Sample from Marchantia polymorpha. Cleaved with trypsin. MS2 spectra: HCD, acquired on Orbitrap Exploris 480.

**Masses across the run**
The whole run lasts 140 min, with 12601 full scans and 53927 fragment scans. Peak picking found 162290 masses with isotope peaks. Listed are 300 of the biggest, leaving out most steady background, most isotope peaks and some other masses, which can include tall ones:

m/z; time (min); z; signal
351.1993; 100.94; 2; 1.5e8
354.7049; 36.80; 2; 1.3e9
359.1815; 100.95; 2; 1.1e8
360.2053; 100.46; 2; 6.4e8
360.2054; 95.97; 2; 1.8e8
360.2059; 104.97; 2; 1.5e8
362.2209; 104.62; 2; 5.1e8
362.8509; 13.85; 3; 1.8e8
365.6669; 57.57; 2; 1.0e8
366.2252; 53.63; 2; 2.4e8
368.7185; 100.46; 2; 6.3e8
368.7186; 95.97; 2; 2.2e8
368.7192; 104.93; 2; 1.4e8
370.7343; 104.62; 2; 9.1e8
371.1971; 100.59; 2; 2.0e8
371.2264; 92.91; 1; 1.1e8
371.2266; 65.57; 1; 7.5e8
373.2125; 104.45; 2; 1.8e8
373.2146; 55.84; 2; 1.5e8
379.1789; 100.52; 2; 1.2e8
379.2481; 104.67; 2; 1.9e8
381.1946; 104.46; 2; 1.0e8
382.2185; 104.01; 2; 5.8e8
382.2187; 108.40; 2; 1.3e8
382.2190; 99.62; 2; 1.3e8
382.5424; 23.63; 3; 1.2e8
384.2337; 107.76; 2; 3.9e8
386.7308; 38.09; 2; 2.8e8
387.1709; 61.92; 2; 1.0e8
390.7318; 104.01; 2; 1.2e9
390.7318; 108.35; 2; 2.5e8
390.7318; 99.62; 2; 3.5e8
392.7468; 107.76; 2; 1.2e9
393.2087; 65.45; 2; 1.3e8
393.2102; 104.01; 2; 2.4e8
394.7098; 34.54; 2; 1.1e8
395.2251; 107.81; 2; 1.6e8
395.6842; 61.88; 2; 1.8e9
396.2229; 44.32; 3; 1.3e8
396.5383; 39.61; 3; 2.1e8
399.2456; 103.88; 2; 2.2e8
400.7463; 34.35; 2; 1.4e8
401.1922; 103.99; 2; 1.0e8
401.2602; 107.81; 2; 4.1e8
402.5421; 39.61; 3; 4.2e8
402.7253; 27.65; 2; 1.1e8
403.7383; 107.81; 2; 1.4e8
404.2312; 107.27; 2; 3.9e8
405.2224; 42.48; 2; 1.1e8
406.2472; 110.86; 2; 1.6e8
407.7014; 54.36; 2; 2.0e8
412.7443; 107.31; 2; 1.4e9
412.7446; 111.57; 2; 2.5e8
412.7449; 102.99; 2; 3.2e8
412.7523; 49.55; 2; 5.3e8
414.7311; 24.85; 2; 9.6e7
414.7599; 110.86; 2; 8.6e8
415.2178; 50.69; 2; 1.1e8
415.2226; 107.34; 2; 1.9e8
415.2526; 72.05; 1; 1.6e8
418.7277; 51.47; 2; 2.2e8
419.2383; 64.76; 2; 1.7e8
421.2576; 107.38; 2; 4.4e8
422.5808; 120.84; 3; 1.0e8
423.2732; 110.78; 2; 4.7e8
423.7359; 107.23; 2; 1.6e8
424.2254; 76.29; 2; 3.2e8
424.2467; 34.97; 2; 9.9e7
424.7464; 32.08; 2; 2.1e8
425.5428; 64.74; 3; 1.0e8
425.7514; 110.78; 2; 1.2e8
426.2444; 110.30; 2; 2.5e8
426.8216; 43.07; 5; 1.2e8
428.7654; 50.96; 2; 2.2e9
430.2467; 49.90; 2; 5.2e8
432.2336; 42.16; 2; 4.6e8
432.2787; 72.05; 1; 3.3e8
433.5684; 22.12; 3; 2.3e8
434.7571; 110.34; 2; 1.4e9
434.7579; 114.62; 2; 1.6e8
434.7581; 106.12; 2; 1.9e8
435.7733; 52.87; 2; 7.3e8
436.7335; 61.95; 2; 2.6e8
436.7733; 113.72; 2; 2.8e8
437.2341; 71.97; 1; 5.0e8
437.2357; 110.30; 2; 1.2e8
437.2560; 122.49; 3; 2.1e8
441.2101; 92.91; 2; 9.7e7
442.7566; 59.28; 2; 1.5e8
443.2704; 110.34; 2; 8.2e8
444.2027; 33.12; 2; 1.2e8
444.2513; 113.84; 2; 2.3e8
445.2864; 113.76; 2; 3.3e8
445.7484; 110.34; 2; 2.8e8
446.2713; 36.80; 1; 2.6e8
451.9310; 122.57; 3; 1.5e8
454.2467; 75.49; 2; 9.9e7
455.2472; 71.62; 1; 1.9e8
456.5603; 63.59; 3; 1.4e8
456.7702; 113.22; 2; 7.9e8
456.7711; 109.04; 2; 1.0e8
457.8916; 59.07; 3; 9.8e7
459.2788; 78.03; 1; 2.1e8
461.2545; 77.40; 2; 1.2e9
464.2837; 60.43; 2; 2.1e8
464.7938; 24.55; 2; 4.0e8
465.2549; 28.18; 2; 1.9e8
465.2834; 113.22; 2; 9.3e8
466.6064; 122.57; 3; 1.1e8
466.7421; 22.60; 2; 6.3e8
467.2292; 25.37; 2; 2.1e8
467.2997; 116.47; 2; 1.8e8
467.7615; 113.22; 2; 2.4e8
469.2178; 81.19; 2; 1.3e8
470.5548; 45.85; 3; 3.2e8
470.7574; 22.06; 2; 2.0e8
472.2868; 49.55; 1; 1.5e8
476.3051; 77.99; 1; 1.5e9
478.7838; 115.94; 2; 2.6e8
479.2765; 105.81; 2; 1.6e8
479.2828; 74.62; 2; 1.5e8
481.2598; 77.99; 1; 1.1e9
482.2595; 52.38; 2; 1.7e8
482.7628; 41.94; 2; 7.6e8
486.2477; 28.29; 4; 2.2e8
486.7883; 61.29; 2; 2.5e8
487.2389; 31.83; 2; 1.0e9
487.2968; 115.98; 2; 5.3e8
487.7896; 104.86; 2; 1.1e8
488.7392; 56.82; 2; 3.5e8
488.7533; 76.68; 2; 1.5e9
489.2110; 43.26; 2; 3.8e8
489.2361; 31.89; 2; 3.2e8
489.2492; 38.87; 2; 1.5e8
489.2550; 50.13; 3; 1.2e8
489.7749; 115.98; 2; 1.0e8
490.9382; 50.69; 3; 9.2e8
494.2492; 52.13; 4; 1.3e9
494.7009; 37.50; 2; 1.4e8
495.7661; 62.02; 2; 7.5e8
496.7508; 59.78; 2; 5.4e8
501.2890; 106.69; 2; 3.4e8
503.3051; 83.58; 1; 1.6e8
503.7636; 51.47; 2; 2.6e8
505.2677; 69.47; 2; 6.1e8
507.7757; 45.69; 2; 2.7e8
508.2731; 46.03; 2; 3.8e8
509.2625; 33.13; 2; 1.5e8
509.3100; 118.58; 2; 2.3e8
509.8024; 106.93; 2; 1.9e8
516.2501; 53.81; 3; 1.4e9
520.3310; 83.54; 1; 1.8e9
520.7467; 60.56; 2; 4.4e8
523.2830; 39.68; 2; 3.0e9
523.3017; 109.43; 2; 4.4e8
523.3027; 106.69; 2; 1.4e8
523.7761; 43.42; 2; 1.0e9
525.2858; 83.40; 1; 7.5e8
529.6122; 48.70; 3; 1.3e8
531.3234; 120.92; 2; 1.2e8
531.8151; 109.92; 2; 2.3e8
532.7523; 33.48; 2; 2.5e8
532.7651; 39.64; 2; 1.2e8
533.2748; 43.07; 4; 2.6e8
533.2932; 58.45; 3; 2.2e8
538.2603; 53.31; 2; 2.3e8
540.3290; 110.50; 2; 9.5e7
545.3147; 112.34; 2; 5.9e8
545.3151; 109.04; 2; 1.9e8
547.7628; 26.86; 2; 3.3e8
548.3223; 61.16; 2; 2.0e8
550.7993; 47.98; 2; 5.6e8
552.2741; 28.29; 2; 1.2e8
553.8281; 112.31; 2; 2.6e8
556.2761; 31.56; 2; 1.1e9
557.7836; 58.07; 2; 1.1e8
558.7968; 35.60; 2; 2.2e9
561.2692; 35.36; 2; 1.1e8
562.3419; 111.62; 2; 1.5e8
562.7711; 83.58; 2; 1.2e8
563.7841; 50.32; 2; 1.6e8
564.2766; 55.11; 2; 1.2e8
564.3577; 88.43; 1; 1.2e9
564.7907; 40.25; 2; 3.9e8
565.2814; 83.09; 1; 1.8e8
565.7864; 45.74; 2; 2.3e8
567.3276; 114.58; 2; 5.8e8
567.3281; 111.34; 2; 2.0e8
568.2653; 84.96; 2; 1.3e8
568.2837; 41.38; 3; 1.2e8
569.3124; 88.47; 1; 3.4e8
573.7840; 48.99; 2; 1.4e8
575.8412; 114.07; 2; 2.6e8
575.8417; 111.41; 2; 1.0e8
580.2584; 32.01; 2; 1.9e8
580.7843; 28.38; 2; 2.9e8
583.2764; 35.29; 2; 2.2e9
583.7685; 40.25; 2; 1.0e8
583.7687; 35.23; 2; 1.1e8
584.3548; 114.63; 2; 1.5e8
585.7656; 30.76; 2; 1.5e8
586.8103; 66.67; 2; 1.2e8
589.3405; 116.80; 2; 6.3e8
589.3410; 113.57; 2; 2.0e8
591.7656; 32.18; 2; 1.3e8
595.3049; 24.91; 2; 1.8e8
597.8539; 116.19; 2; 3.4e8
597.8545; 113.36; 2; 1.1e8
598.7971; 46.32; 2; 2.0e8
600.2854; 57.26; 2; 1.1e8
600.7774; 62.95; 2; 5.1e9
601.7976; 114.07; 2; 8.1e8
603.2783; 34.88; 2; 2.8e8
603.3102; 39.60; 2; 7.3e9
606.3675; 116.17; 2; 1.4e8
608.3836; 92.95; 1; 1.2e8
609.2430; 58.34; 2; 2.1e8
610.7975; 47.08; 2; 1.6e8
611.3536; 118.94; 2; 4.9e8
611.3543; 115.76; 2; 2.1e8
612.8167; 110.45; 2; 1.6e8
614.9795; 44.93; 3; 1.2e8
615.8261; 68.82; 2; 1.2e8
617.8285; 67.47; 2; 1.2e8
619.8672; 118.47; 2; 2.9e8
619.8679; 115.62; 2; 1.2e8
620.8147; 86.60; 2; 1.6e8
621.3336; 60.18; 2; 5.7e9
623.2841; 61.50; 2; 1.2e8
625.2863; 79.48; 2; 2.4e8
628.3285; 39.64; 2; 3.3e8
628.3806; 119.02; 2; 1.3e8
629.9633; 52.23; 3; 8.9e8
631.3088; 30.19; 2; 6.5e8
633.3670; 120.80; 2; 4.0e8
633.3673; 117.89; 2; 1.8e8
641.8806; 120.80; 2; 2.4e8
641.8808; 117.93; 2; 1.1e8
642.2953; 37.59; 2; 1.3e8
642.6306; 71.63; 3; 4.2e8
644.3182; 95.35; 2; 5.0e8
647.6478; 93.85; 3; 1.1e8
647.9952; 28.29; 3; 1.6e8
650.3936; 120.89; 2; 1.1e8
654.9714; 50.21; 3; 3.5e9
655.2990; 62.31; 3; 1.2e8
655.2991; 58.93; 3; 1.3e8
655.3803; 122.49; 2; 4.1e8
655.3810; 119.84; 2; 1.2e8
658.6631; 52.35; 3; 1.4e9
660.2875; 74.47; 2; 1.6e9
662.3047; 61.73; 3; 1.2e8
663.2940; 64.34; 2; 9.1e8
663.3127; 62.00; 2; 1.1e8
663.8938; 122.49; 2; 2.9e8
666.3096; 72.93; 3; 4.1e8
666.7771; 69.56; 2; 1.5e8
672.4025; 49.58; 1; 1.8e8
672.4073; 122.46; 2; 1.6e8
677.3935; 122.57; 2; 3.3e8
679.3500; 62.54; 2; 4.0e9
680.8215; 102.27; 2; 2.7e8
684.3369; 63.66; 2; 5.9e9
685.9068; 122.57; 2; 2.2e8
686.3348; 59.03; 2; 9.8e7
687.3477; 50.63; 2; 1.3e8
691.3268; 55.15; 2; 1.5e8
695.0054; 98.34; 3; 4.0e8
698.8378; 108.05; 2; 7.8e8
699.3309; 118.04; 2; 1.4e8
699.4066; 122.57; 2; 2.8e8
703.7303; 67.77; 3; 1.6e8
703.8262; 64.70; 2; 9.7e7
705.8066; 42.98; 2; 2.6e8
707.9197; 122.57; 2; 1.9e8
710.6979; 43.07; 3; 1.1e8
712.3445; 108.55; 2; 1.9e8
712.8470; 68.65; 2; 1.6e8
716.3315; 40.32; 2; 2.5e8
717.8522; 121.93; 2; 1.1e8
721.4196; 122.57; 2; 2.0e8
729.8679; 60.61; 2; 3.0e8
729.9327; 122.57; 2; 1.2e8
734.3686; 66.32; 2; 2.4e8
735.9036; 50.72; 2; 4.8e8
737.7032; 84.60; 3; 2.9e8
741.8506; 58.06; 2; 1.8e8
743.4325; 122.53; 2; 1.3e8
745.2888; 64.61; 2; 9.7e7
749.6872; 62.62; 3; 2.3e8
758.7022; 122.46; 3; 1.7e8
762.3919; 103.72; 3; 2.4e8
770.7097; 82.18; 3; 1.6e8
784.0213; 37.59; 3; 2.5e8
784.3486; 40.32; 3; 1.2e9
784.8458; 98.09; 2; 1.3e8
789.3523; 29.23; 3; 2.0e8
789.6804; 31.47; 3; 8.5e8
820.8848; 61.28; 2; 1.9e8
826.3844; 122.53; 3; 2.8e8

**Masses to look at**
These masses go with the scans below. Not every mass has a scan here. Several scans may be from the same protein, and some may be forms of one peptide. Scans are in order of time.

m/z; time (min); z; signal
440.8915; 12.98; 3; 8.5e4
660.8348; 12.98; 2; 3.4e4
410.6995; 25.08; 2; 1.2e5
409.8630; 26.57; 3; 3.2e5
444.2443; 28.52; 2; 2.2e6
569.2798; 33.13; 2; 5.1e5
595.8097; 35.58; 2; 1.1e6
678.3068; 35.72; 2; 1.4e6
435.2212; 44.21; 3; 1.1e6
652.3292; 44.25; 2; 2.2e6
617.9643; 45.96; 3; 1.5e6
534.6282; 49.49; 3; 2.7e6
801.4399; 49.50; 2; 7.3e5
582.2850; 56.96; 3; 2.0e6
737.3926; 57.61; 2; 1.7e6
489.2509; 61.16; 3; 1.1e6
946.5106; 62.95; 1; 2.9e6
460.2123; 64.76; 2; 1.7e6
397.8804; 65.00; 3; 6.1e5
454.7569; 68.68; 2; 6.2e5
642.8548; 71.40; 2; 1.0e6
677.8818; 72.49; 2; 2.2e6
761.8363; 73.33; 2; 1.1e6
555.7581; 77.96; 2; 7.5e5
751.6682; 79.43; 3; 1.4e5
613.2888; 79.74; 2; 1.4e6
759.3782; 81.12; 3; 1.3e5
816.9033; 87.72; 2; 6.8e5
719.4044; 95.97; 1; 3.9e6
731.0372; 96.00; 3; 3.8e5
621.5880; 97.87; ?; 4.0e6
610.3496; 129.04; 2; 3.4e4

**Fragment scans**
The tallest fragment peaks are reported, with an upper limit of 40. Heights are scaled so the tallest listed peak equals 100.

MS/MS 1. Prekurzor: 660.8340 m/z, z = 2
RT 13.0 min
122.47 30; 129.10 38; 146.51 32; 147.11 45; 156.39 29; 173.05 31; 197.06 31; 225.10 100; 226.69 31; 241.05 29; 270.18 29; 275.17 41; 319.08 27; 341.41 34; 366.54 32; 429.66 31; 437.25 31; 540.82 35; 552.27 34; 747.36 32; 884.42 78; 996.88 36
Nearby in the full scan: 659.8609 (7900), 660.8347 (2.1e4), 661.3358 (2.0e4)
Best hit: HSVLHDQQTGAK
Match probability: 0.99
Fragment matches: {"y1": 147.11, "y3": 275.17, "y7": 747.36, "y8": 884.42, "b2": 225.10, "b4": 437.25, "b10++": 552.27, "y1-H2O": 129.10}

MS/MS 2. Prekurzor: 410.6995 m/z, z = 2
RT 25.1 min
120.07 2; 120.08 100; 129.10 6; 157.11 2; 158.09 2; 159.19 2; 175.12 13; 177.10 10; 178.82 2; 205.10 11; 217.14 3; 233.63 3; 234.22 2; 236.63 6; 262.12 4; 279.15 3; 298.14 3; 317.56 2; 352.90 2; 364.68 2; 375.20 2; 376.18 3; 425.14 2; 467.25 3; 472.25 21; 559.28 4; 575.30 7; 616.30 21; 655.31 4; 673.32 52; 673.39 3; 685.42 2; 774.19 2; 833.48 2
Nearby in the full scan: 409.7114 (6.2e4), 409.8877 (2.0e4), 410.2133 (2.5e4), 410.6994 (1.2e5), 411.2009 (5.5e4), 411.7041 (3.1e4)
Best hit: FGGSPAER
Match probability: 0.99
Fragment matches: {"y1": 175.12, "y3": 375.20, "y4": 472.25, "y4++": 236.63, "y5": 559.28, "y6": 616.30, "y7": 673.32, "b2": 205.10, "b3": 262.12, "y1-H2O": 157.11, "y1-NH3": 158.09, "y7-H2O": 655.31, "a2": 177.10, "int PAE": 298.14, "imm F": 120.08}

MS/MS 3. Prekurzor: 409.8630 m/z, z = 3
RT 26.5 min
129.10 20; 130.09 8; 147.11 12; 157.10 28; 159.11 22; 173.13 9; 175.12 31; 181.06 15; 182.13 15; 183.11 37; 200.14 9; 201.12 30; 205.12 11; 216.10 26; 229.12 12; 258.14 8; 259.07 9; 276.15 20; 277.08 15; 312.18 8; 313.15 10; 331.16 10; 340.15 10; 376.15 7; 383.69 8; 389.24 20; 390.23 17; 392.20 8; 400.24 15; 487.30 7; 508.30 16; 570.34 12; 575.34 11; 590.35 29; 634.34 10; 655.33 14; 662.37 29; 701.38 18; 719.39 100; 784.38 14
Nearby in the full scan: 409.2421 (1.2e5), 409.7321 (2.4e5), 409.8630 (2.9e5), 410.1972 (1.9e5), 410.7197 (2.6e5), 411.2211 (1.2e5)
Best hit: SQEVEM[Oxidation]VPHR
Match probability: 0.98
Fragment matches: {"y1": 175.12, "y2": 312.18, "y3++": 205.12, "y4": 508.30, "y5": 655.33, "y6": 784.38, "b2": 216.10, "y3-NH3": 392.20, "y6-H2O++": 383.69}

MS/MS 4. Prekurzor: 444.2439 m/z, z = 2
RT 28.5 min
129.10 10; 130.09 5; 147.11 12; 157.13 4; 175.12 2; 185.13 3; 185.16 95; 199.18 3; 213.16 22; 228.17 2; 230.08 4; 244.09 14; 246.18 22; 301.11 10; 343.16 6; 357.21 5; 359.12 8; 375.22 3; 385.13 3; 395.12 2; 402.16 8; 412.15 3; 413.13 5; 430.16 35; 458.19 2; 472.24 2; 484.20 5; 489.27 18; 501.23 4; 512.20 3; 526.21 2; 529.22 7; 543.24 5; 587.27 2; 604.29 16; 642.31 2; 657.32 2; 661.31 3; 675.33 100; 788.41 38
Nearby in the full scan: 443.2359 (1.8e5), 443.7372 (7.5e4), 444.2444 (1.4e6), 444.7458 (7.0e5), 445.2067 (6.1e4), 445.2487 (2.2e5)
Best hit: VLADNEVK
Match probability: 0.99
Fragment matches: {"y1": 147.11, "y2": 246.18, "y3": 375.22, "y4": 489.27, "y5": 604.29, "y6": 675.33, "y7": 788.41, "b2": 213.16, "b6": 642.31, "y1-H2O": 129.10, "y1-NH3": 130.09, "y2-H2O": 228.17, "y3-H2O": 357.21, "y4-NH3": 472.24, "y5-NH3": 587.27, "y6-H2O": 657.32, "a2": 185.16, "int LA-CO": 157.13, "int LA": 185.13, "int DN": 230.08, "int NE": 244.09, "int ADN": 301.11, "int NEV": 343.16, "int DNE": 359.12, "int ADNE": 430.16, "int DNEV": 458.19}

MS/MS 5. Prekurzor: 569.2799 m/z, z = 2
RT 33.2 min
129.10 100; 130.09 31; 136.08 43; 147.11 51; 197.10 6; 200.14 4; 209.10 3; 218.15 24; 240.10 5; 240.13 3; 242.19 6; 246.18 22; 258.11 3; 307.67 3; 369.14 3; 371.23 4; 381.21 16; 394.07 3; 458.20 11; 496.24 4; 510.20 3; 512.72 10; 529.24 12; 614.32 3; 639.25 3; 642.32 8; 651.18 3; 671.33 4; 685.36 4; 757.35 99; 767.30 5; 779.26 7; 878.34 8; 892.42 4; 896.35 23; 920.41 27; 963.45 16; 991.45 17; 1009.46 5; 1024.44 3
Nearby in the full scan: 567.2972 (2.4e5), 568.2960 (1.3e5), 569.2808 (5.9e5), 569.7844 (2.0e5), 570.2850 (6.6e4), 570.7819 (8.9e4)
Best hit: GREDAIDYAK
Match probability: 0.99
Fragment matches: {"y1": 147.11, "y2": 218.15, "y3": 381.21, "y4": 496.24, "b4": 458.20, "b5": 529.24, "b6": 642.32, "b7": 757.35, "b8": 920.41, "b9": 991.45, "y1-H2O": 129.10, "y1-NH3": 130.09, "y2-H2O": 200.14, "b2-NH3": 197.10, "a6": 614.32, "a9": 963.45, "imm Y": 136.08}

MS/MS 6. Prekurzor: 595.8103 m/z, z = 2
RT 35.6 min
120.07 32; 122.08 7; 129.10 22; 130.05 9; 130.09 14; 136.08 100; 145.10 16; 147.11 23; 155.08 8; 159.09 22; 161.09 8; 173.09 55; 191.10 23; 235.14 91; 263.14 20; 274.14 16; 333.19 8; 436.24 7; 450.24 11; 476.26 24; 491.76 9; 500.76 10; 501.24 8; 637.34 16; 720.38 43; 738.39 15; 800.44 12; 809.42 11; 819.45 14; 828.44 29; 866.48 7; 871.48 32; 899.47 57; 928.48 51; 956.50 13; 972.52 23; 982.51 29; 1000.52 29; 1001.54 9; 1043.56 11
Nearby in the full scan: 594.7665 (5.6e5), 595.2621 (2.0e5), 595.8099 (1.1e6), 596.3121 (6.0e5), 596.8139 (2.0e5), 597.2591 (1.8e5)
Best hit: YVGRPPSAATAT
Match probability: 0.99
Fragment matches: {"y1": 120.07, "y2": 191.10, "y10": 928.48, "b2": 263.14, "b4": 476.26, "b8": 828.44, "b9": 899.47, "b9++": 450.24, "b10": 1000.52, "b10++": 500.76, "y2-H2O": 173.09, "y3-H2O": 274.14, "b10-H2O": 982.51, "b10-H2O++": 491.76, "a2": 235.14, "a8": 800.44, "a9": 871.48, "a10": 972.52, "imm Y": 136.08}

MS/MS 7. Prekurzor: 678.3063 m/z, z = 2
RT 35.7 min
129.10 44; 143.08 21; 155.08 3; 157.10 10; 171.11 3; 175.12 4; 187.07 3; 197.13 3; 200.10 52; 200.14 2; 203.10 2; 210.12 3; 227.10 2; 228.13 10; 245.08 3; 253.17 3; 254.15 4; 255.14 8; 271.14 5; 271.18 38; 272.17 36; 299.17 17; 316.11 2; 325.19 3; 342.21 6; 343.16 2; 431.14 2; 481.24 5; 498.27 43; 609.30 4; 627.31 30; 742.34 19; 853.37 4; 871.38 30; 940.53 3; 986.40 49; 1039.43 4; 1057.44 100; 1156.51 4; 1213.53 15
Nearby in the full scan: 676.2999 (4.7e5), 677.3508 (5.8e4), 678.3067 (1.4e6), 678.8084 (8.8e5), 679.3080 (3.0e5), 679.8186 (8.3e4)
Best hit: AAGVADEDEPEPR
Match probability: 0.99
Fragment matches: {"y1": 175.12, "y2": 272.17, "y4": 498.27, "y5": 627.31, "y6": 742.34, "y7": 871.38, "y8": 986.40, "y9": 1057.44, "y10": 1156.51, "y11": 1213.53, "b2": 143.08, "b3": 200.10, "b4": 299.17, "y2-NH3": 255.14, "y4-NH3": 481.24, "y5-H2O": 609.30, "y7-H2O": 853.37, "y9-H2O": 1039.43, "a4": 271.18, "int GV-CO": 129.10, "int GV": 157.10, "int VA": 171.11, "int AD": 187.07, "int EP": 227.10, "int AGV": 228.13, "int DE": 245.08, "int ADE": 316.11, "int GVAD": 343.16, "int ADED": 431.14}

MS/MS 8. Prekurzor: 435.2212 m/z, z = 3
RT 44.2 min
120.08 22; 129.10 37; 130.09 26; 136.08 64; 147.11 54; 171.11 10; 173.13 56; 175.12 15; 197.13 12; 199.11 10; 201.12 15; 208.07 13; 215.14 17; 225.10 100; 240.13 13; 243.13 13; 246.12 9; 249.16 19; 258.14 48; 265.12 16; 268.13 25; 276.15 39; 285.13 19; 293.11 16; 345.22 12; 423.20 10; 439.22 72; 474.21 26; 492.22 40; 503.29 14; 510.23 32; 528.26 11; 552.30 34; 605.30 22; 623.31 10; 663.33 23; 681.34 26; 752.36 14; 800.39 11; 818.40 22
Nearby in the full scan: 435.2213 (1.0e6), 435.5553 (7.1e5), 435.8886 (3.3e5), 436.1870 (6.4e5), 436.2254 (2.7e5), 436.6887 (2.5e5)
Best hit: SHPTSLEIYEK
Match probability: 0.99
Fragment matches: {"y1": 147.11, "y2": 276.15, "y3": 439.22, "y4": 552.30, "y5": 681.34, "b2": 225.10, "b4": 423.20, "b5": 510.23, "b6": 623.31, "b7": 752.36, "y1-H2O": 129.10, "y1-NH3": 130.09, "y2-H2O": 258.14, "y5-H2O": 663.33, "b5-H2O": 492.22, "b6-H2O": 605.30, "int PT-CO": 171.11, "int SL-CO": 173.13, "int PT": 199.11, "int SL": 201.12, "int LE-CO": 215.14, "int LE": 243.13, "int YE-CO": 265.12, "int YE": 293.11, "int PTSLE": 528.26, "imm Y": 136.08}

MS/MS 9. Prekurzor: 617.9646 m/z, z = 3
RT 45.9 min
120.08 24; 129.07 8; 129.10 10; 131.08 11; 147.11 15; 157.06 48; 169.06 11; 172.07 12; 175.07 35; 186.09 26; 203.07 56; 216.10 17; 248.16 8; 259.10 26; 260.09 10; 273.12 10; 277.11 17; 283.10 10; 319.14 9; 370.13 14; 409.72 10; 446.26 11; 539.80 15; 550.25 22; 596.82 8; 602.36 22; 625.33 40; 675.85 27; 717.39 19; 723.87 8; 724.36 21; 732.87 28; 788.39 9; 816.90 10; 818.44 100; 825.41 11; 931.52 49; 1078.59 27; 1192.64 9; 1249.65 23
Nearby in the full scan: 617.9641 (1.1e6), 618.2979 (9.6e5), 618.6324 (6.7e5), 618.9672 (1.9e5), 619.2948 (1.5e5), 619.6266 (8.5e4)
Best hit: SDGQNTGNFITDRPTTK
Match probability: 0.99
Fragment matches: {"y1": 147.11, "y2": 248.16, "y4": 446.26, "y5": 602.36, "y6": 717.39, "y7": 818.44, "y7++": 409.72, "y8": 931.52, "y9": 1078.59, "y9++": 539.80, "y10": 1192.64, "y10++": 596.82, "y11": 1249.65, "y11++": 625.33, "y12++": 675.85, "y13++": 732.87, "y15++": 825.41, "b2": 203.07, "b3": 260.09, "y1-H2O": 129.10, "y13-H2O++": 723.87, "y13-NH3++": 724.36, "y14-NH3++": 788.39, "y15-NH3++": 816.90, "b4-H2O": 370.13, "a2": 175.07, "int GN": 172.07, "int GQ": 186.09, "int NT": 216.10, "int NTG": 273.12, "int GNF": 319.14, "imm F": 120.08}

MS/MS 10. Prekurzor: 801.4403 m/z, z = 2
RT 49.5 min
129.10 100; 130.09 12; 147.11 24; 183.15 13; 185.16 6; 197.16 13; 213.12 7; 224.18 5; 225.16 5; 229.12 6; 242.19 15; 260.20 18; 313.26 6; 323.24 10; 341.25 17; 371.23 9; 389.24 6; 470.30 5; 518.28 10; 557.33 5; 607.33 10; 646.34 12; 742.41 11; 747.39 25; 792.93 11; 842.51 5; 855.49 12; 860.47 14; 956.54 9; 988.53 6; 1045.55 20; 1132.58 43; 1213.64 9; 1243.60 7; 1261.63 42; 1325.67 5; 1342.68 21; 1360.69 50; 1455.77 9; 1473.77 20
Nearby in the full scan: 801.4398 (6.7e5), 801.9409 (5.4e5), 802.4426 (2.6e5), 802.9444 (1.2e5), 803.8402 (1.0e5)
Best hit: KLVESGQLTQEEIK
Match probability: 0.99
Fragment matches: {"y1": 147.11, "y2": 260.20, "y3": 389.24, "y4": 518.28, "y5": 646.34, "y6": 747.39, "y7": 860.47, "y8": 988.53, "y9": 1045.55, "y10": 1132.58, "y11": 1261.63, "y12": 1360.69, "y13": 1473.77, "b2": 242.19, "b3": 341.25, "b4": 470.30, "b5": 557.33, "b7": 742.41, "b8": 855.49, "b9": 956.54, "b11": 1213.64, "b11++": 607.33, "b12": 1342.68, "b13": 1455.77, "y1-H2O": 129.10, "y1-NH3": 130.09, "y3-H2O": 371.23, "y11-H2O": 1243.60, "b2-H2O": 224.18, "b2-NH3": 225.16, "b3-H2O": 323.24, "b12-NH3": 1325.67, "a3": 313.26, "precursor-NH3++": 792.93, "int VE": 229.12}

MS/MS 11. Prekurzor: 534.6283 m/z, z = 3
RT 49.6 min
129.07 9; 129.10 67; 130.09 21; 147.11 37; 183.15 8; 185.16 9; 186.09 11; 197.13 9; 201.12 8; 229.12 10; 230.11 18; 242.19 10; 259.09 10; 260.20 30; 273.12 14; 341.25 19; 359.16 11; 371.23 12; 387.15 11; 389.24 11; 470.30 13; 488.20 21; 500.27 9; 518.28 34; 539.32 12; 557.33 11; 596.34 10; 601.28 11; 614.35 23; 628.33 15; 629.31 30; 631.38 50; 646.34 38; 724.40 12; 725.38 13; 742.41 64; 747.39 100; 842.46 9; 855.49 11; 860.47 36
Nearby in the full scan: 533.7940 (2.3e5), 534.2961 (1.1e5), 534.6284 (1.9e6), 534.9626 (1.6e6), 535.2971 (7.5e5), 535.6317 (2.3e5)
The same neutral mass as scan 10, in a different charge state and at about the same time. The peaks in common include scan 10's b8, y1, y2, y3, y4, y5, y6 and y7.
Best hit: KLVESGQLTQEEIK
Match probability: 0.99
Fragment matches: {"y1": 147.11, "y2": 260.20, "y3": 389.24, "y4": 518.28, "y5": 646.34, "y6": 747.39, "y7": 860.47, "b2": 242.19, "b3": 341.25, "b4": 470.30, "b5": 557.33, "b6": 614.35, "b7": 742.41, "b8": 855.49, "y1-H2O": 129.10, "y1-NH3": 130.09, "y3-H2O": 371.23, "y4-H2O": 500.27, "y5-H2O": 628.33, "y5-NH3": 629.31, "y7-H2O": 842.46, "b5-H2O": 539.32, "b6-H2O": 596.34, "b7-H2O": 724.40, "b7-NH3": 725.38, "int GQ": 186.09, "int VE-CO": 201.12, "int VE": 229.12, "int TQ": 230.11, "int EE": 259.09, "int SGQ": 273.12, "int TQE": 359.16, "int QEE": 387.15, "int TQEE": 488.20}

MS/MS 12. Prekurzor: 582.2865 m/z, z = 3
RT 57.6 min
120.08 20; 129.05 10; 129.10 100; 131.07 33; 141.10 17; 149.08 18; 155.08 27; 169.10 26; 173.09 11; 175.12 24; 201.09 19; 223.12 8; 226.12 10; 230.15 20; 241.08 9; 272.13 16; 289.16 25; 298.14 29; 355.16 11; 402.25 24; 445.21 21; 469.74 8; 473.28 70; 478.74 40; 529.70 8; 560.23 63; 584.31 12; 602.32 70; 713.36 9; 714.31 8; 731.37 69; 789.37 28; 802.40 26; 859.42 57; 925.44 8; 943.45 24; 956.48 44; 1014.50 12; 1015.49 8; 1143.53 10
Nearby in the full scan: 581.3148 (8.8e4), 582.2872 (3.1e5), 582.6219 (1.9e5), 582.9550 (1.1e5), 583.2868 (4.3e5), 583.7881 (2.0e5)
Best hit: TKPAEFDPGAEEALNR
Match probability: 0.98
Fragment matches: {"y1": 175.12, "y2": 289.16, "y3": 402.25, "y4": 473.28, "y5": 602.32, "y6": 731.37, "y7": 802.40, "y8": 859.42, "y9": 956.48, "y9++": 478.74, "b2": 230.15, "b7": 789.37, "b9": 943.45, "b10": 1014.50, "b11": 1143.53, "y2-NH3": 272.13, "y5-H2O": 584.31, "y6-H2O": 713.36, "y9-H2O++": 469.74, "b9-H2O": 925.44, "int PA-CO": 141.10, "int PG": 155.08, "int PA": 169.10, "int AE-CO": 173.09, "int AE": 201.09, "int PGA": 226.12, "int PAE": 298.14, "int PGAE": 355.16, "int PAEF": 445.21, "int PAEFD": 560.23, "imm F": 120.08}

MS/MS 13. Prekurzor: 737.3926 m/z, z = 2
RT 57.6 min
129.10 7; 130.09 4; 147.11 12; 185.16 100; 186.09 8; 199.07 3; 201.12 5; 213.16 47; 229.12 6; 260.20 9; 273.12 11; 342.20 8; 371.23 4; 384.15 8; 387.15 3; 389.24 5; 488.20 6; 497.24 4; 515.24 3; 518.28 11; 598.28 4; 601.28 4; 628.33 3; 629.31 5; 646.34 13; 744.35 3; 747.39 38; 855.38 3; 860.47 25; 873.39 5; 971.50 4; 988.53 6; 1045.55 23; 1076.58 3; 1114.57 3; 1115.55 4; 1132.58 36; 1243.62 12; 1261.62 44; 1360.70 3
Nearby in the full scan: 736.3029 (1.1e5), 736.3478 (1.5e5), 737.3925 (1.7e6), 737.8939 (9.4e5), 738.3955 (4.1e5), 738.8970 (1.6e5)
Relative to scan 11, the neutral mass is about 128.09 Da lighter. Shared peaks include scan 11's y1, y2, y3, y4, y5, y6 and y7. Shifted by that mass: scan 11's b3 to 213.16 (b2 here), b4 to 342.20 (b3 here).
Best hit: LVESGQLTQEEIK
Match probability: 0.99
Fragment matches: {"y1": 147.11, "y2": 260.20, "y3": 389.24, "y4": 518.28, "y5": 646.34, "y6": 747.39, "y7": 860.47, "y8": 988.53, "y9": 1045.55, "y10": 1132.58, "y11": 1261.62, "y12": 1360.70, "b2": 213.16, "b3": 342.20, "y1-H2O": 129.10, "y1-NH3": 130.09, "y3-H2O": 371.23, "y5-H2O": 628.33, "y5-NH3": 629.31, "y8-NH3": 971.50, "y10-H2O": 1114.57, "y10-NH3": 1115.55, "y11-H2O": 1243.62, "a2": 185.16, "int GQ": 186.09, "int VE-CO": 201.12, "int VE": 229.12, "int SGQ": 273.12, "int QEE": 387.15, "int TQEE": 488.20}

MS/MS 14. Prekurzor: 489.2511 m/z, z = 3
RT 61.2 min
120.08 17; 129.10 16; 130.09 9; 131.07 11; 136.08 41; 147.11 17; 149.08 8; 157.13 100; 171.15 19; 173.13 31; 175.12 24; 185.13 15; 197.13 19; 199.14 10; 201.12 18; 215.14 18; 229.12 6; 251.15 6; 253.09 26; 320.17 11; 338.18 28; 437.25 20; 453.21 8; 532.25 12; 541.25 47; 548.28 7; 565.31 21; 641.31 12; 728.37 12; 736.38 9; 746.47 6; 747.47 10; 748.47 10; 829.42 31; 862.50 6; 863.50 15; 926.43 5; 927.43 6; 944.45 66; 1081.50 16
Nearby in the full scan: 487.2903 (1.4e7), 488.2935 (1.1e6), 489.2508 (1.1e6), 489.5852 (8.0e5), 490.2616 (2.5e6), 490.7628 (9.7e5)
Best hit: AISLHDTYQVYR
Match probability: 0.99
Fragment matches: {"y1": 175.12, "y2": 338.18, "y3": 437.25, "y4": 565.31, "y5": 728.37, "y6": 829.42, "y7": 944.45, "y8": 1081.50, "y8++": 541.25, "y10++": 641.31, "b2": 185.13, "y2-H2O": 320.17, "y4-NH3": 548.28, "y7-H2O": 926.43, "y7-NH3": 927.43, "y8-H2O++": 532.25, "a2": 157.13, "int IS-CO": 173.13, "int IS": 201.12, "int LH": 251.15, "int HD": 253.09, "int SLHD": 453.21, "imm Y": 136.08}

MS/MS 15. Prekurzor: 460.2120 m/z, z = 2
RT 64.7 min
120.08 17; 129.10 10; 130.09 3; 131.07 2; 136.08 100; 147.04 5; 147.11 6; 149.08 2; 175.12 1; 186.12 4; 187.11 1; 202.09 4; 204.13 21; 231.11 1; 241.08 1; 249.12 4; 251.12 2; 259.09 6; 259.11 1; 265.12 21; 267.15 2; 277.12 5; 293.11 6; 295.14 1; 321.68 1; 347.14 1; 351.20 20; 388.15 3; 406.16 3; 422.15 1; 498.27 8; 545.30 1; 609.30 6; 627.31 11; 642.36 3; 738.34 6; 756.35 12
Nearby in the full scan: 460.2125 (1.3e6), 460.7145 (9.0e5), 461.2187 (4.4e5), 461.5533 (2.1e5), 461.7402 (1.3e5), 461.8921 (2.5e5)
Best hit: YEEFFGK
Match probability: 0.99
Fragment matches: {"y1": 147.11, "y2": 204.13, "y3": 351.20, "y4": 498.27, "y5": 627.31, "y6": 756.35, "b2": 293.11, "b3": 422.15, "y1-H2O": 129.10, "y1-NH3": 130.09, "y2-H2O": 186.12, "y2-NH3": 187.11, "y5-H2O": 609.30, "y6-H2O": 738.34, "a2": 265.12, "int EE-H2O": 241.08, "int EF-CO": 249.12, "int EE": 259.09, "int EF-H2O": 259.11, "int FF-CO": 267.15, "int EF": 277.12, "int FF": 295.14, "int EEF-H2O": 388.15, "int EEF": 406.16, "imm F": 120.08, "imm Y": 136.08}

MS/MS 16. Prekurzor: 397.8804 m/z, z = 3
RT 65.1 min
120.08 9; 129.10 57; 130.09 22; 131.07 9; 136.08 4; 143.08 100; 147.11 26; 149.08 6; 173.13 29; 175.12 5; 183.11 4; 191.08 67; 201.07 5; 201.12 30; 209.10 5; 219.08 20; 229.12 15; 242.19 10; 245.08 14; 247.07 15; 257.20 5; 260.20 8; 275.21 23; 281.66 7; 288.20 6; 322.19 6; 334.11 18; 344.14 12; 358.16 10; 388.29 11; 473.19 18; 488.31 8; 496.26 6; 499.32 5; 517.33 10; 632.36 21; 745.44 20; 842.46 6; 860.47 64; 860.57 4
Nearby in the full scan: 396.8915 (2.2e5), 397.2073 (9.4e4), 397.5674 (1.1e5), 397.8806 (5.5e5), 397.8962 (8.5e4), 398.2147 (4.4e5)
Best hit: ISMDLDELKK
Match probability: 0.99
Fragment matches: {"y1": 147.11, "y2": 275.21, "y3": 388.29, "y4": 517.33, "y5": 632.36, "y6": 745.44, "y7": 860.47, "y8++": 496.26, "b2": 201.12, "y1-H2O": 129.10, "y1-NH3": 130.09, "y2-H2O": 257.20, "y4-H2O": 499.32, "y7-H2O": 842.46, "b2-H2O": 183.11, "a2": 173.13, "int SMD": 334.11, "int DLD": 344.14, "int LDE": 358.16, "int DLDE": 473.19}

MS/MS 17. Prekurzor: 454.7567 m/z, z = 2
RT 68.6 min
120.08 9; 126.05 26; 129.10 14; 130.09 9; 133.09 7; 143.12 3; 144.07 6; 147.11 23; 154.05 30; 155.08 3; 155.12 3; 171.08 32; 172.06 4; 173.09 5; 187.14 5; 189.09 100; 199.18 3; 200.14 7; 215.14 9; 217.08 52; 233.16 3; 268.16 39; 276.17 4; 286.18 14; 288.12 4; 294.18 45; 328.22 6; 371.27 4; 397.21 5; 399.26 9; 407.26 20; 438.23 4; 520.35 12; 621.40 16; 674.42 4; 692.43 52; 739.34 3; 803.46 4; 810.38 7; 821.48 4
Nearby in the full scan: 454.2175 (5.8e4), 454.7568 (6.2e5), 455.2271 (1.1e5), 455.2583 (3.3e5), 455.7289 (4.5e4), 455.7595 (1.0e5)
Best hit: SEATLLFK
Match probability: 0.99
Fragment matches: {"y1": 147.11, "y2": 294.18, "y3": 407.26, "y4": 520.35, "y5": 621.40, "y6": 692.43, "y7": 821.48, "b2": 217.08, "b3": 288.12, "y1-H2O": 129.10, "y1-NH3": 130.09, "y2-H2O": 276.17, "y6-H2O": 674.42, "y7-H2O": 803.46, "a2": 189.09, "int AT-H2O": 155.08, "int AT": 173.09, "int TL-CO": 187.14, "int TL": 215.14, "int ATL-H2O": 268.16, "int ATL": 286.18, "int TLL": 328.22, "int ATLL": 399.26, "imm F": 120.08}

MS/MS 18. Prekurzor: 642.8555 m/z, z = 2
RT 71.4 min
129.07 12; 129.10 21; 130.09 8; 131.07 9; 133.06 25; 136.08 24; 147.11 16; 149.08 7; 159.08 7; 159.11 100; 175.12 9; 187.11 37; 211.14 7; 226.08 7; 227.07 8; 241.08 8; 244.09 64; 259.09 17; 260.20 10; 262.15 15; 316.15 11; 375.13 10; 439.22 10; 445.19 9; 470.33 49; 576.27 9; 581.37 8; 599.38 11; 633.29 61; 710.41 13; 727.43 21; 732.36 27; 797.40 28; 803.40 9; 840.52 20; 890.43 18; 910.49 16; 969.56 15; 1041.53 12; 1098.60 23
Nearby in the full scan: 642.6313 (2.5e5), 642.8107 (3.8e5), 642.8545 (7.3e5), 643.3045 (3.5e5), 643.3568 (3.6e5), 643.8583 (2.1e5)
Best hit: SVEEIQEPLLK
Match probability: 0.99
Fragment matches: {"y1": 147.11, "y2": 260.20, "y4": 470.33, "y5": 599.38, "y6": 727.43, "y7": 840.52, "y8": 969.56, "y9": 1098.60, "b2": 187.11, "b3": 316.15, "b4": 445.19, "y1-H2O": 129.10, "y1-NH3": 130.09, "y5-H2O": 581.37, "y6-NH3": 710.41, "a2": 159.11, "int PL": 211.14, "int EE-H2O": 241.08, "int EE": 259.09}

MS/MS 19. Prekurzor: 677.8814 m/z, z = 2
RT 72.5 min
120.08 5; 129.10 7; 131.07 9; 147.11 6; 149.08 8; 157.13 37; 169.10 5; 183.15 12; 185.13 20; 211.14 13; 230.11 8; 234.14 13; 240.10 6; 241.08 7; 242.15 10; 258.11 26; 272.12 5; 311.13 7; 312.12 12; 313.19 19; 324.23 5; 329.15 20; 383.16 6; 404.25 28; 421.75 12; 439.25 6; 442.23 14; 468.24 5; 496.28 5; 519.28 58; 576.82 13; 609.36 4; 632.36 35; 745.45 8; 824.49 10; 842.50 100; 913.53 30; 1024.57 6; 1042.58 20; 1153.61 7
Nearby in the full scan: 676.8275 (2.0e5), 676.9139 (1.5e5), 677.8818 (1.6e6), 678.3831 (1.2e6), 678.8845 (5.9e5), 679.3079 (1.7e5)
Best hit: ALQEAPIIN[Deamidated]GLSK
Match probability: 0.99
Fragment matches: {"y1": 147.11, "y2": 234.14, "y4": 404.25, "y5": 519.28, "y6": 632.36, "y7": 745.45, "y8": 842.50, "y8++": 421.75, "y9": 913.53, "y10": 1042.58, "b2": 185.13, "b3": 313.19, "b4": 442.23, "y1-H2O": 129.10, "y8-H2O": 824.49, "y10-H2O": 1024.57, "y11-NH3": 1153.61, "y11-H2O++": 576.82, "a2": 157.13, "int AP": 169.10, "int PI-CO": 183.15, "int PI": 211.14, "int QE-CO": 230.11, "int QE-H2O": 240.10, "int LQ": 242.15, "int QE": 258.11, "int QEA-H2O": 311.13, "int PII": 324.23, "int QEA": 329.15, "int PIIN[Deamidated]": 439.25, "int PIIN[Deamidated]G": 496.28, "int PIIN[Deamidated]GL": 609.36}

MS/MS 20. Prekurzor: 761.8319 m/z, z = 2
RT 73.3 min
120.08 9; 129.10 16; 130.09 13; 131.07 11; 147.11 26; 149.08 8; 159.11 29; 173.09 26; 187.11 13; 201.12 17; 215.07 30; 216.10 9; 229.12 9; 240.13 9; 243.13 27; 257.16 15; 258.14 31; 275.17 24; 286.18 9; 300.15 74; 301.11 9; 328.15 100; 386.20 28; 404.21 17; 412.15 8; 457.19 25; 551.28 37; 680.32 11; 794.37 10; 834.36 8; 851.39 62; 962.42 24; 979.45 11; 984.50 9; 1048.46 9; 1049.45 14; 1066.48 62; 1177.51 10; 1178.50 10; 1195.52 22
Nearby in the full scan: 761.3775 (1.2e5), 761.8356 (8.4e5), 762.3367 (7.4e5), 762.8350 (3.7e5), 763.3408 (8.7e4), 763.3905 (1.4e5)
Best hit: [Acetyl]-GDLESQGNEFEQK
Match probability: 0.99
Fragment matches: {"y1": 147.11, "y2": 275.17, "y3": 404.21, "y4": 551.28, "y5": 680.32, "y6": 794.37, "y7": 851.39, "y8": 979.45, "y9": 1066.48, "y10": 1195.52, "b2": 215.07, "b3": 328.15, "b4": 457.19, "y1-H2O": 129.10, "y1-NH3": 130.09, "y2-H2O": 257.16, "y2-NH3": 258.14, "y3-H2O": 386.20, "y7-NH3": 834.36, "y8-NH3": 962.42, "y9-H2O": 1048.46, "y9-NH3": 1049.45, "y10-H2O": 1177.51, "y10-NH3": 1178.50, "a3": 300.15, "int DL-CO": 201.12, "int SQ": 216.10, "int DL": 229.12, "int LE": 243.13, "int GNE": 301.11, "imm F": 120.08}

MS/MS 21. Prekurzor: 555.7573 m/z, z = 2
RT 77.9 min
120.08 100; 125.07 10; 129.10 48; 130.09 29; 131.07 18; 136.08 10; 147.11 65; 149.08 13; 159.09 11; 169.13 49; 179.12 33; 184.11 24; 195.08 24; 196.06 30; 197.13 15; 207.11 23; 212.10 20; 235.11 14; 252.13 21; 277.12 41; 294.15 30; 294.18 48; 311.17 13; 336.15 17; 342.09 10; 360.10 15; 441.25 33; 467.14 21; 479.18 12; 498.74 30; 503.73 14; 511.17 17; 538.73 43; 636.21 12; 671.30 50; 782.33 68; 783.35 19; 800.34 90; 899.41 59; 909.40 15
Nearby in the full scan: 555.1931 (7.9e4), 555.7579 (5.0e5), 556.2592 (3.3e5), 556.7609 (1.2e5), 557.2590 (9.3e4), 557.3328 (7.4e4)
Best hit: NPVEDDFFK
Match probability: 0.99
Fragment matches: {"y1": 147.11, "y2": 294.18, "y3": 441.25, "y5": 671.30, "y5++": 336.15, "y6": 800.34, "y7": 899.41, "y8++": 498.74, "b2": 212.10, "b3": 311.17, "y1-H2O": 129.10, "y1-NH3": 130.09, "y6-H2O": 782.33, "b2-NH3": 195.08, "b3-NH3": 294.15, "a2": 184.11, "int PV-CO": 169.13, "int PV": 197.13, "int EDD-H2O": 342.09, "int EDD": 360.10, "imm F": 120.08}

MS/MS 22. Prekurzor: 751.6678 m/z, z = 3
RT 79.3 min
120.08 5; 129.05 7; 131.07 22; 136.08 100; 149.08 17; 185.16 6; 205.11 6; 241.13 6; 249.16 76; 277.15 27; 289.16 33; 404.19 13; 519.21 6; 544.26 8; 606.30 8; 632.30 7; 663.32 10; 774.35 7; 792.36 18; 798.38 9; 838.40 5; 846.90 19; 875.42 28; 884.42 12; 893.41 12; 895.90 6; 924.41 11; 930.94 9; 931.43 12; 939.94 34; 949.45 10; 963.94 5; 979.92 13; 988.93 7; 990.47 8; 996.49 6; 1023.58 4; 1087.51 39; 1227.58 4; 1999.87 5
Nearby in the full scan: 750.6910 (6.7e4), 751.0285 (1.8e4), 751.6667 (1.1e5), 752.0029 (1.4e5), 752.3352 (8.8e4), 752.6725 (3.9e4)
Best hit: YLEGPPARDS[Phospho]PPGGFIDDGGR
Match probability: 0.90
Fragment matches: {"y3": 289.16, "y4": 404.19, "y5": 519.21, "y6": 632.30, "y9": 893.41, "y10": 990.47, "y11": 1087.51, "y11++": 544.26, "y17++": 895.90, "y18++": 924.41, "y19++": 988.93, "b2": 277.15, "y16-H3PO4++": 798.38, "y17-H3PO4++": 846.90, "y18-H3PO4++": 875.42, "y19-H3PO4++": 939.94, "y19-H2O++": 979.92, "y20-H3PO4++": 996.49, "a2": 249.16, "imm F": 120.08, "imm Y": 136.08}

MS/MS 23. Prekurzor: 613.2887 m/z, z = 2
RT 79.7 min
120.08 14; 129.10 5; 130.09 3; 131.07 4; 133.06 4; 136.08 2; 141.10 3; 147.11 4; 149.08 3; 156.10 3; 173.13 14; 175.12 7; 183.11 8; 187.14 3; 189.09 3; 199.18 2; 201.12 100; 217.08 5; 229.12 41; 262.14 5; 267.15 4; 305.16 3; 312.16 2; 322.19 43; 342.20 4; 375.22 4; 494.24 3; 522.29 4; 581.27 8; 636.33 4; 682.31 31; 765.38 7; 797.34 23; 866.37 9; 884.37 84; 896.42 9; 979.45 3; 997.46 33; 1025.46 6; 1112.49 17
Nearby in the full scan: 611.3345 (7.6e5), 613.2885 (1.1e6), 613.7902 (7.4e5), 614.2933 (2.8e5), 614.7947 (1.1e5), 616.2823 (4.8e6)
Best hit: ISEMENFLDK
Match probability: 0.99
Fragment matches: {"y1": 147.11, "y2": 262.14, "y3": 375.22, "y4": 522.29, "y5": 636.33, "y6": 765.38, "y7": 896.42, "y8": 1025.46, "y9": 1112.49, "b2": 201.12, "y1-H2O": 129.10, "y1-NH3": 130.09, "b2-H2O": 183.11, "b3-H2O": 312.16, "a2": 173.13, "imm F": 120.08}

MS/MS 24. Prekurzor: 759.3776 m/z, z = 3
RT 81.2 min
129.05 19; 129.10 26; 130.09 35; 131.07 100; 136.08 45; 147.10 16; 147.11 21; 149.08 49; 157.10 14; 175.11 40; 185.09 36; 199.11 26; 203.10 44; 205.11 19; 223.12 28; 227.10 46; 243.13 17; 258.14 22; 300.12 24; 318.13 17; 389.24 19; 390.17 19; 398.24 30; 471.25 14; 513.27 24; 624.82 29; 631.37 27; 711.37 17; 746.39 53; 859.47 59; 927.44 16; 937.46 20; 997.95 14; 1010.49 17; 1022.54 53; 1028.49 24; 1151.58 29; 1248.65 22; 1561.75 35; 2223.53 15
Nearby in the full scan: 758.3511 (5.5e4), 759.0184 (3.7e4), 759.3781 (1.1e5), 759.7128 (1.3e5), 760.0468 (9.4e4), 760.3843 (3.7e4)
Best hit: TTDPTKAPDTPEYIDIEIEK
Match probability: 0.99
Fragment matches: {"y1": 147.11, "y3": 389.24, "y5": 631.37, "y6": 746.39, "y7": 859.47, "y8": 1022.54, "y9": 1151.58, "y10++": 624.82, "y13": 1561.75, "b2": 203.10, "b3": 318.13, "b9": 927.44, "b10": 1028.49, "y1-H2O": 129.10, "y1-NH3": 130.09, "y2-H2O": 258.14, "b2-H2O": 185.09, "b3-H2O": 300.12, "a2": 175.11, "int PT": 199.11, "int PE": 227.10, "int IE": 243.13, "int PEY": 390.17, "int PTKA": 398.24, "int IDIE": 471.25, "imm Y": 136.08}

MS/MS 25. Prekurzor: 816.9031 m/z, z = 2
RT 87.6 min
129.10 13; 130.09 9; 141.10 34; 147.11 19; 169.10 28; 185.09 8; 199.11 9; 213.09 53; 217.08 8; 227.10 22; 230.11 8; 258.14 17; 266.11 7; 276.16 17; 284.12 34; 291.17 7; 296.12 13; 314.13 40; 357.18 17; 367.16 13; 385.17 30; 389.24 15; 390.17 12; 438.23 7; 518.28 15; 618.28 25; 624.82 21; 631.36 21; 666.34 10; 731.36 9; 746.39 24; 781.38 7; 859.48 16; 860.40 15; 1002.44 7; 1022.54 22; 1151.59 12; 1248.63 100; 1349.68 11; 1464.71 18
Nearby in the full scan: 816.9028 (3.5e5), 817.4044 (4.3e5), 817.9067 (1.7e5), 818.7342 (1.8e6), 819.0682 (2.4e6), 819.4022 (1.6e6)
Relative to scan 24, this peptide measures about 643.32 Da lighter. Shared peaks include scan 24's y1, y3, y5, y6, y7, y8, y9 and y10++. Moved by the same mass: that scan's b9 to 284.12 (b3 here), b10 to 385.17 (b4 here).
Best hit: APDTPEYIDIEIEK
Match probability: 0.99
Fragment matches: {"y1": 147.11, "y2": 276.16, "y3": 389.24, "y4": 518.28, "y5": 631.36, "y6": 746.39, "y7": 859.48, "y8": 1022.54, "y9": 1151.59, "y10": 1248.63, "y10++": 624.82, "y11": 1349.68, "y12": 1464.71, "y13++": 781.38, "b2": 169.10, "b3": 284.12, "b4": 385.17, "b9": 1002.44, "y1-H2O": 129.10, "y1-NH3": 130.09, "y2-H2O": 258.14, "y11-H2O++": 666.34, "b3-H2O": 266.11, "b4-H2O": 367.16, "a2": 141.10, "a4": 357.18, "int PD-CO": 185.09, "int TP": 199.11, "int PD": 213.09, "int DT": 217.08, "int PE": 227.10, "int PDT-H2O": 296.12, "int PDT": 314.13, "int PEY": 390.17, "int PEYID": 618.28, "int PEYIDI": 731.36}

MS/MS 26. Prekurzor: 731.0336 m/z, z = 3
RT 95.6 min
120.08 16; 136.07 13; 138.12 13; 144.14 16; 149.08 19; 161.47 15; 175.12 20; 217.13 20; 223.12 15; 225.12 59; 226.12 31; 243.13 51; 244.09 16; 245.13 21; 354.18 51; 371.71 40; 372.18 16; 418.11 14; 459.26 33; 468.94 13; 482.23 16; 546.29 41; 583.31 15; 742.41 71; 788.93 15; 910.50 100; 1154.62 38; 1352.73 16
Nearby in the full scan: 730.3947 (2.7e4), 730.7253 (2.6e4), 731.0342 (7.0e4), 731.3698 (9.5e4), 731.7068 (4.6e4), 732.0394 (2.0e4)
Best hit: [Acetyl]-SLENPQQPTPFPAPVSPQSK
Match probability: 0.90
Fragment matches: {"y4": 459.26, "y5": 546.29, "y7": 742.41, "y7++": 371.71, "y9": 910.50, "y11": 1154.62, "y13": 1352.73, "b2": 243.13, "b3": 372.18, "b2-H2O": 225.12, "int PF-CO": 217.13, "int PQ": 226.12, "int EN": 244.09, "int PF": 245.13, "int PQQ": 354.18, "imm F": 120.08}

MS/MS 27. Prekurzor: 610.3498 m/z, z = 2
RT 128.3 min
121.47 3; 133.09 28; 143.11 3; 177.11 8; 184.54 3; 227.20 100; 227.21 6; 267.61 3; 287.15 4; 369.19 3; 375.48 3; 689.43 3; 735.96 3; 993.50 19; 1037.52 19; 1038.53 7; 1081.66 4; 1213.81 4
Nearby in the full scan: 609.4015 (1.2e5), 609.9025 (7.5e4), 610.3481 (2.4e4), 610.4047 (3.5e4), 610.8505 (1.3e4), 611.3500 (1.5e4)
Best hit: unassigned

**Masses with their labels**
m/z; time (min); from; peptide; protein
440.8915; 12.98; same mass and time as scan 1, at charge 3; HSVLHDQQTGAK; 2-oxoglutarate dehydrogenase, mitochondrial (A0A176WDE6)
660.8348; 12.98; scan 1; HSVLHDQQTGAK; 2-oxoglutarate dehydrogenase, mitochondrial (A0A176WDE6)
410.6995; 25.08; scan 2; FGGSPAER; Plasma-membrane choline transporter-domain-containing protein (A0AAF6ATZ8)
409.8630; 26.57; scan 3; SQEVEM[Oxidation]VPHR; non-specific serine/threonine protein kinase (A0AAF6BXN8)
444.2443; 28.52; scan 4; VLADNEVK; argininosuccinate synthase (A0A176VXQ1)
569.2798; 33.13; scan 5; GREDAIDYAK; argininosuccinate synthase (A0A176VXQ1)
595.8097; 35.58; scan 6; YVGRPPSAATAT; 2-oxoglutarate dehydrogenase, mitochondrial (A0A176WDE6)
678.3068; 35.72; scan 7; AAGVADEDEPEPR; Plasma-membrane choline transporter-domain-containing protein (A0AAF6ATZ8)
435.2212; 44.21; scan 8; SHPTSLEIYEK; 2-oxoglutarate dehydrogenase, mitochondrial (A0A176WDE6)
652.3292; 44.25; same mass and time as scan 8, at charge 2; SHPTSLEIYEK; 2-oxoglutarate dehydrogenase, mitochondrial (A0A176WDE6)
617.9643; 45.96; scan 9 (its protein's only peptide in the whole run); SDGQNTGNFITDRPTTK; Protein SPIRAL1-like 1 (A0AAF6B8Q2) (rests on one peptide)
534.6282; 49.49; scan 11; KLVESGQLTQEEIK; 2-oxoglutarate dehydrogenase, mitochondrial (A0A176WDE6)
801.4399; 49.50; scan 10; KLVESGQLTQEEIK; 2-oxoglutarate dehydrogenase, mitochondrial (A0A176WDE6)
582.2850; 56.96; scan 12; TKPAEFDPGAEEALNR; U3 small nucleolar ribonucleoprotein protein MPP10 (A0A2R6WLH2)
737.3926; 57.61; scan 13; LVESGQLTQEEIK; 2-oxoglutarate dehydrogenase, mitochondrial (A0A176WDE6)
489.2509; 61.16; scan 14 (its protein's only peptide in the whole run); AISLHDTYQVYR; Tubby C-terminal domain-containing protein (A0A176VZR2) (rests on one peptide)
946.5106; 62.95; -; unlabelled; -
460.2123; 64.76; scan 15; YEEFFGK; U3 small nucleolar ribonucleoprotein protein MPP10 (A0A2R6WLH2)
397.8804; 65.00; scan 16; ISMDLDELKK; Uncharacterized protein (A0AAF6ATE6)
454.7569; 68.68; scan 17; SEATLLFK; U3 small nucleolar ribonucleoprotein protein MPP10 (A0A2R6WLH2)
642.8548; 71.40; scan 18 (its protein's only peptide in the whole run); SVEEIQEPLLK; Uncharacterized protein (A0A176VNW8) (rests on one peptide)
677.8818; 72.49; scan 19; ALQEAPIIN[Deamidated]GLSK; 2-oxoglutarate dehydrogenase, mitochondrial (A0A176WDE6)
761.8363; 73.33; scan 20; [Acetyl]-GDLESQGNEFEQK; Uncharacterized protein (A0A176WE52)
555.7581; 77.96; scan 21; NPVEDDFFK; U3 small nucleolar ribonucleoprotein protein MPP10 (A0A2R6WLH2)
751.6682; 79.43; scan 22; YLEGPPARDS[Phospho]PPGGFIDDGGR; Plasma-membrane choline transporter-domain-containing protein (A0AAF6ATZ8)
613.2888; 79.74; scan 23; ISEMENFLDK; U3 small nucleolar ribonucleoprotein protein MPP10 (A0A2R6WLH2)
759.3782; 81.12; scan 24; TTDPTKAPDTPEYIDIEIEK; argininosuccinate synthase (A0A176VXQ1)
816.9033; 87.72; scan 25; APDTPEYIDIEIEK; argininosuccinate synthase (A0A176VXQ1)
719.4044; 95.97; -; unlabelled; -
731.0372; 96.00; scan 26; [Acetyl]-SLENPQQPTPFPAPVSPQSK; PCI domain-containing protein (A0AAF6ALV2)
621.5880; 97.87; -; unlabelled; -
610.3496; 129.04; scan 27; unlabelled; -

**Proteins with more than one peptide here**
- Scans 1, 6, 8, 10, 11, 13 and 19: 6 peptides of 2-oxoglutarate dehydrogenase, mitochondrial (AXG93_4188s1010, A0A176WDE6). These scans cover residues 540-564, 691-702, 1002-1013 and 1030-1042 of its 1049 residues.
- Scans 2, 7 and 22: 3 peptides of Plasma-membrane choline transporter-domain-containing protein (Mp_1g24820, A0AAF6ATZ8). These scans cover residues 97-104, 219-239 and 282-294 of its 975 residues.
- Scans 4, 5, 24 and 25: 4 peptides of argininosuccinate synthase (AXG93_2982s1080, A0A176VXQ1). These scans cover residues 83-90, 279-288 and 333-352 of its 541 residues.
- Scans 12, 15, 17, 21 and 23: 5 peptides of U3 small nucleolar ribonucleoprotein protein MPP10 (MARPO_0077s0037, A0A2R6WLH2). These scans cover residues 22-37, 193-211, 266-272 and 454-461 of its 619 residues.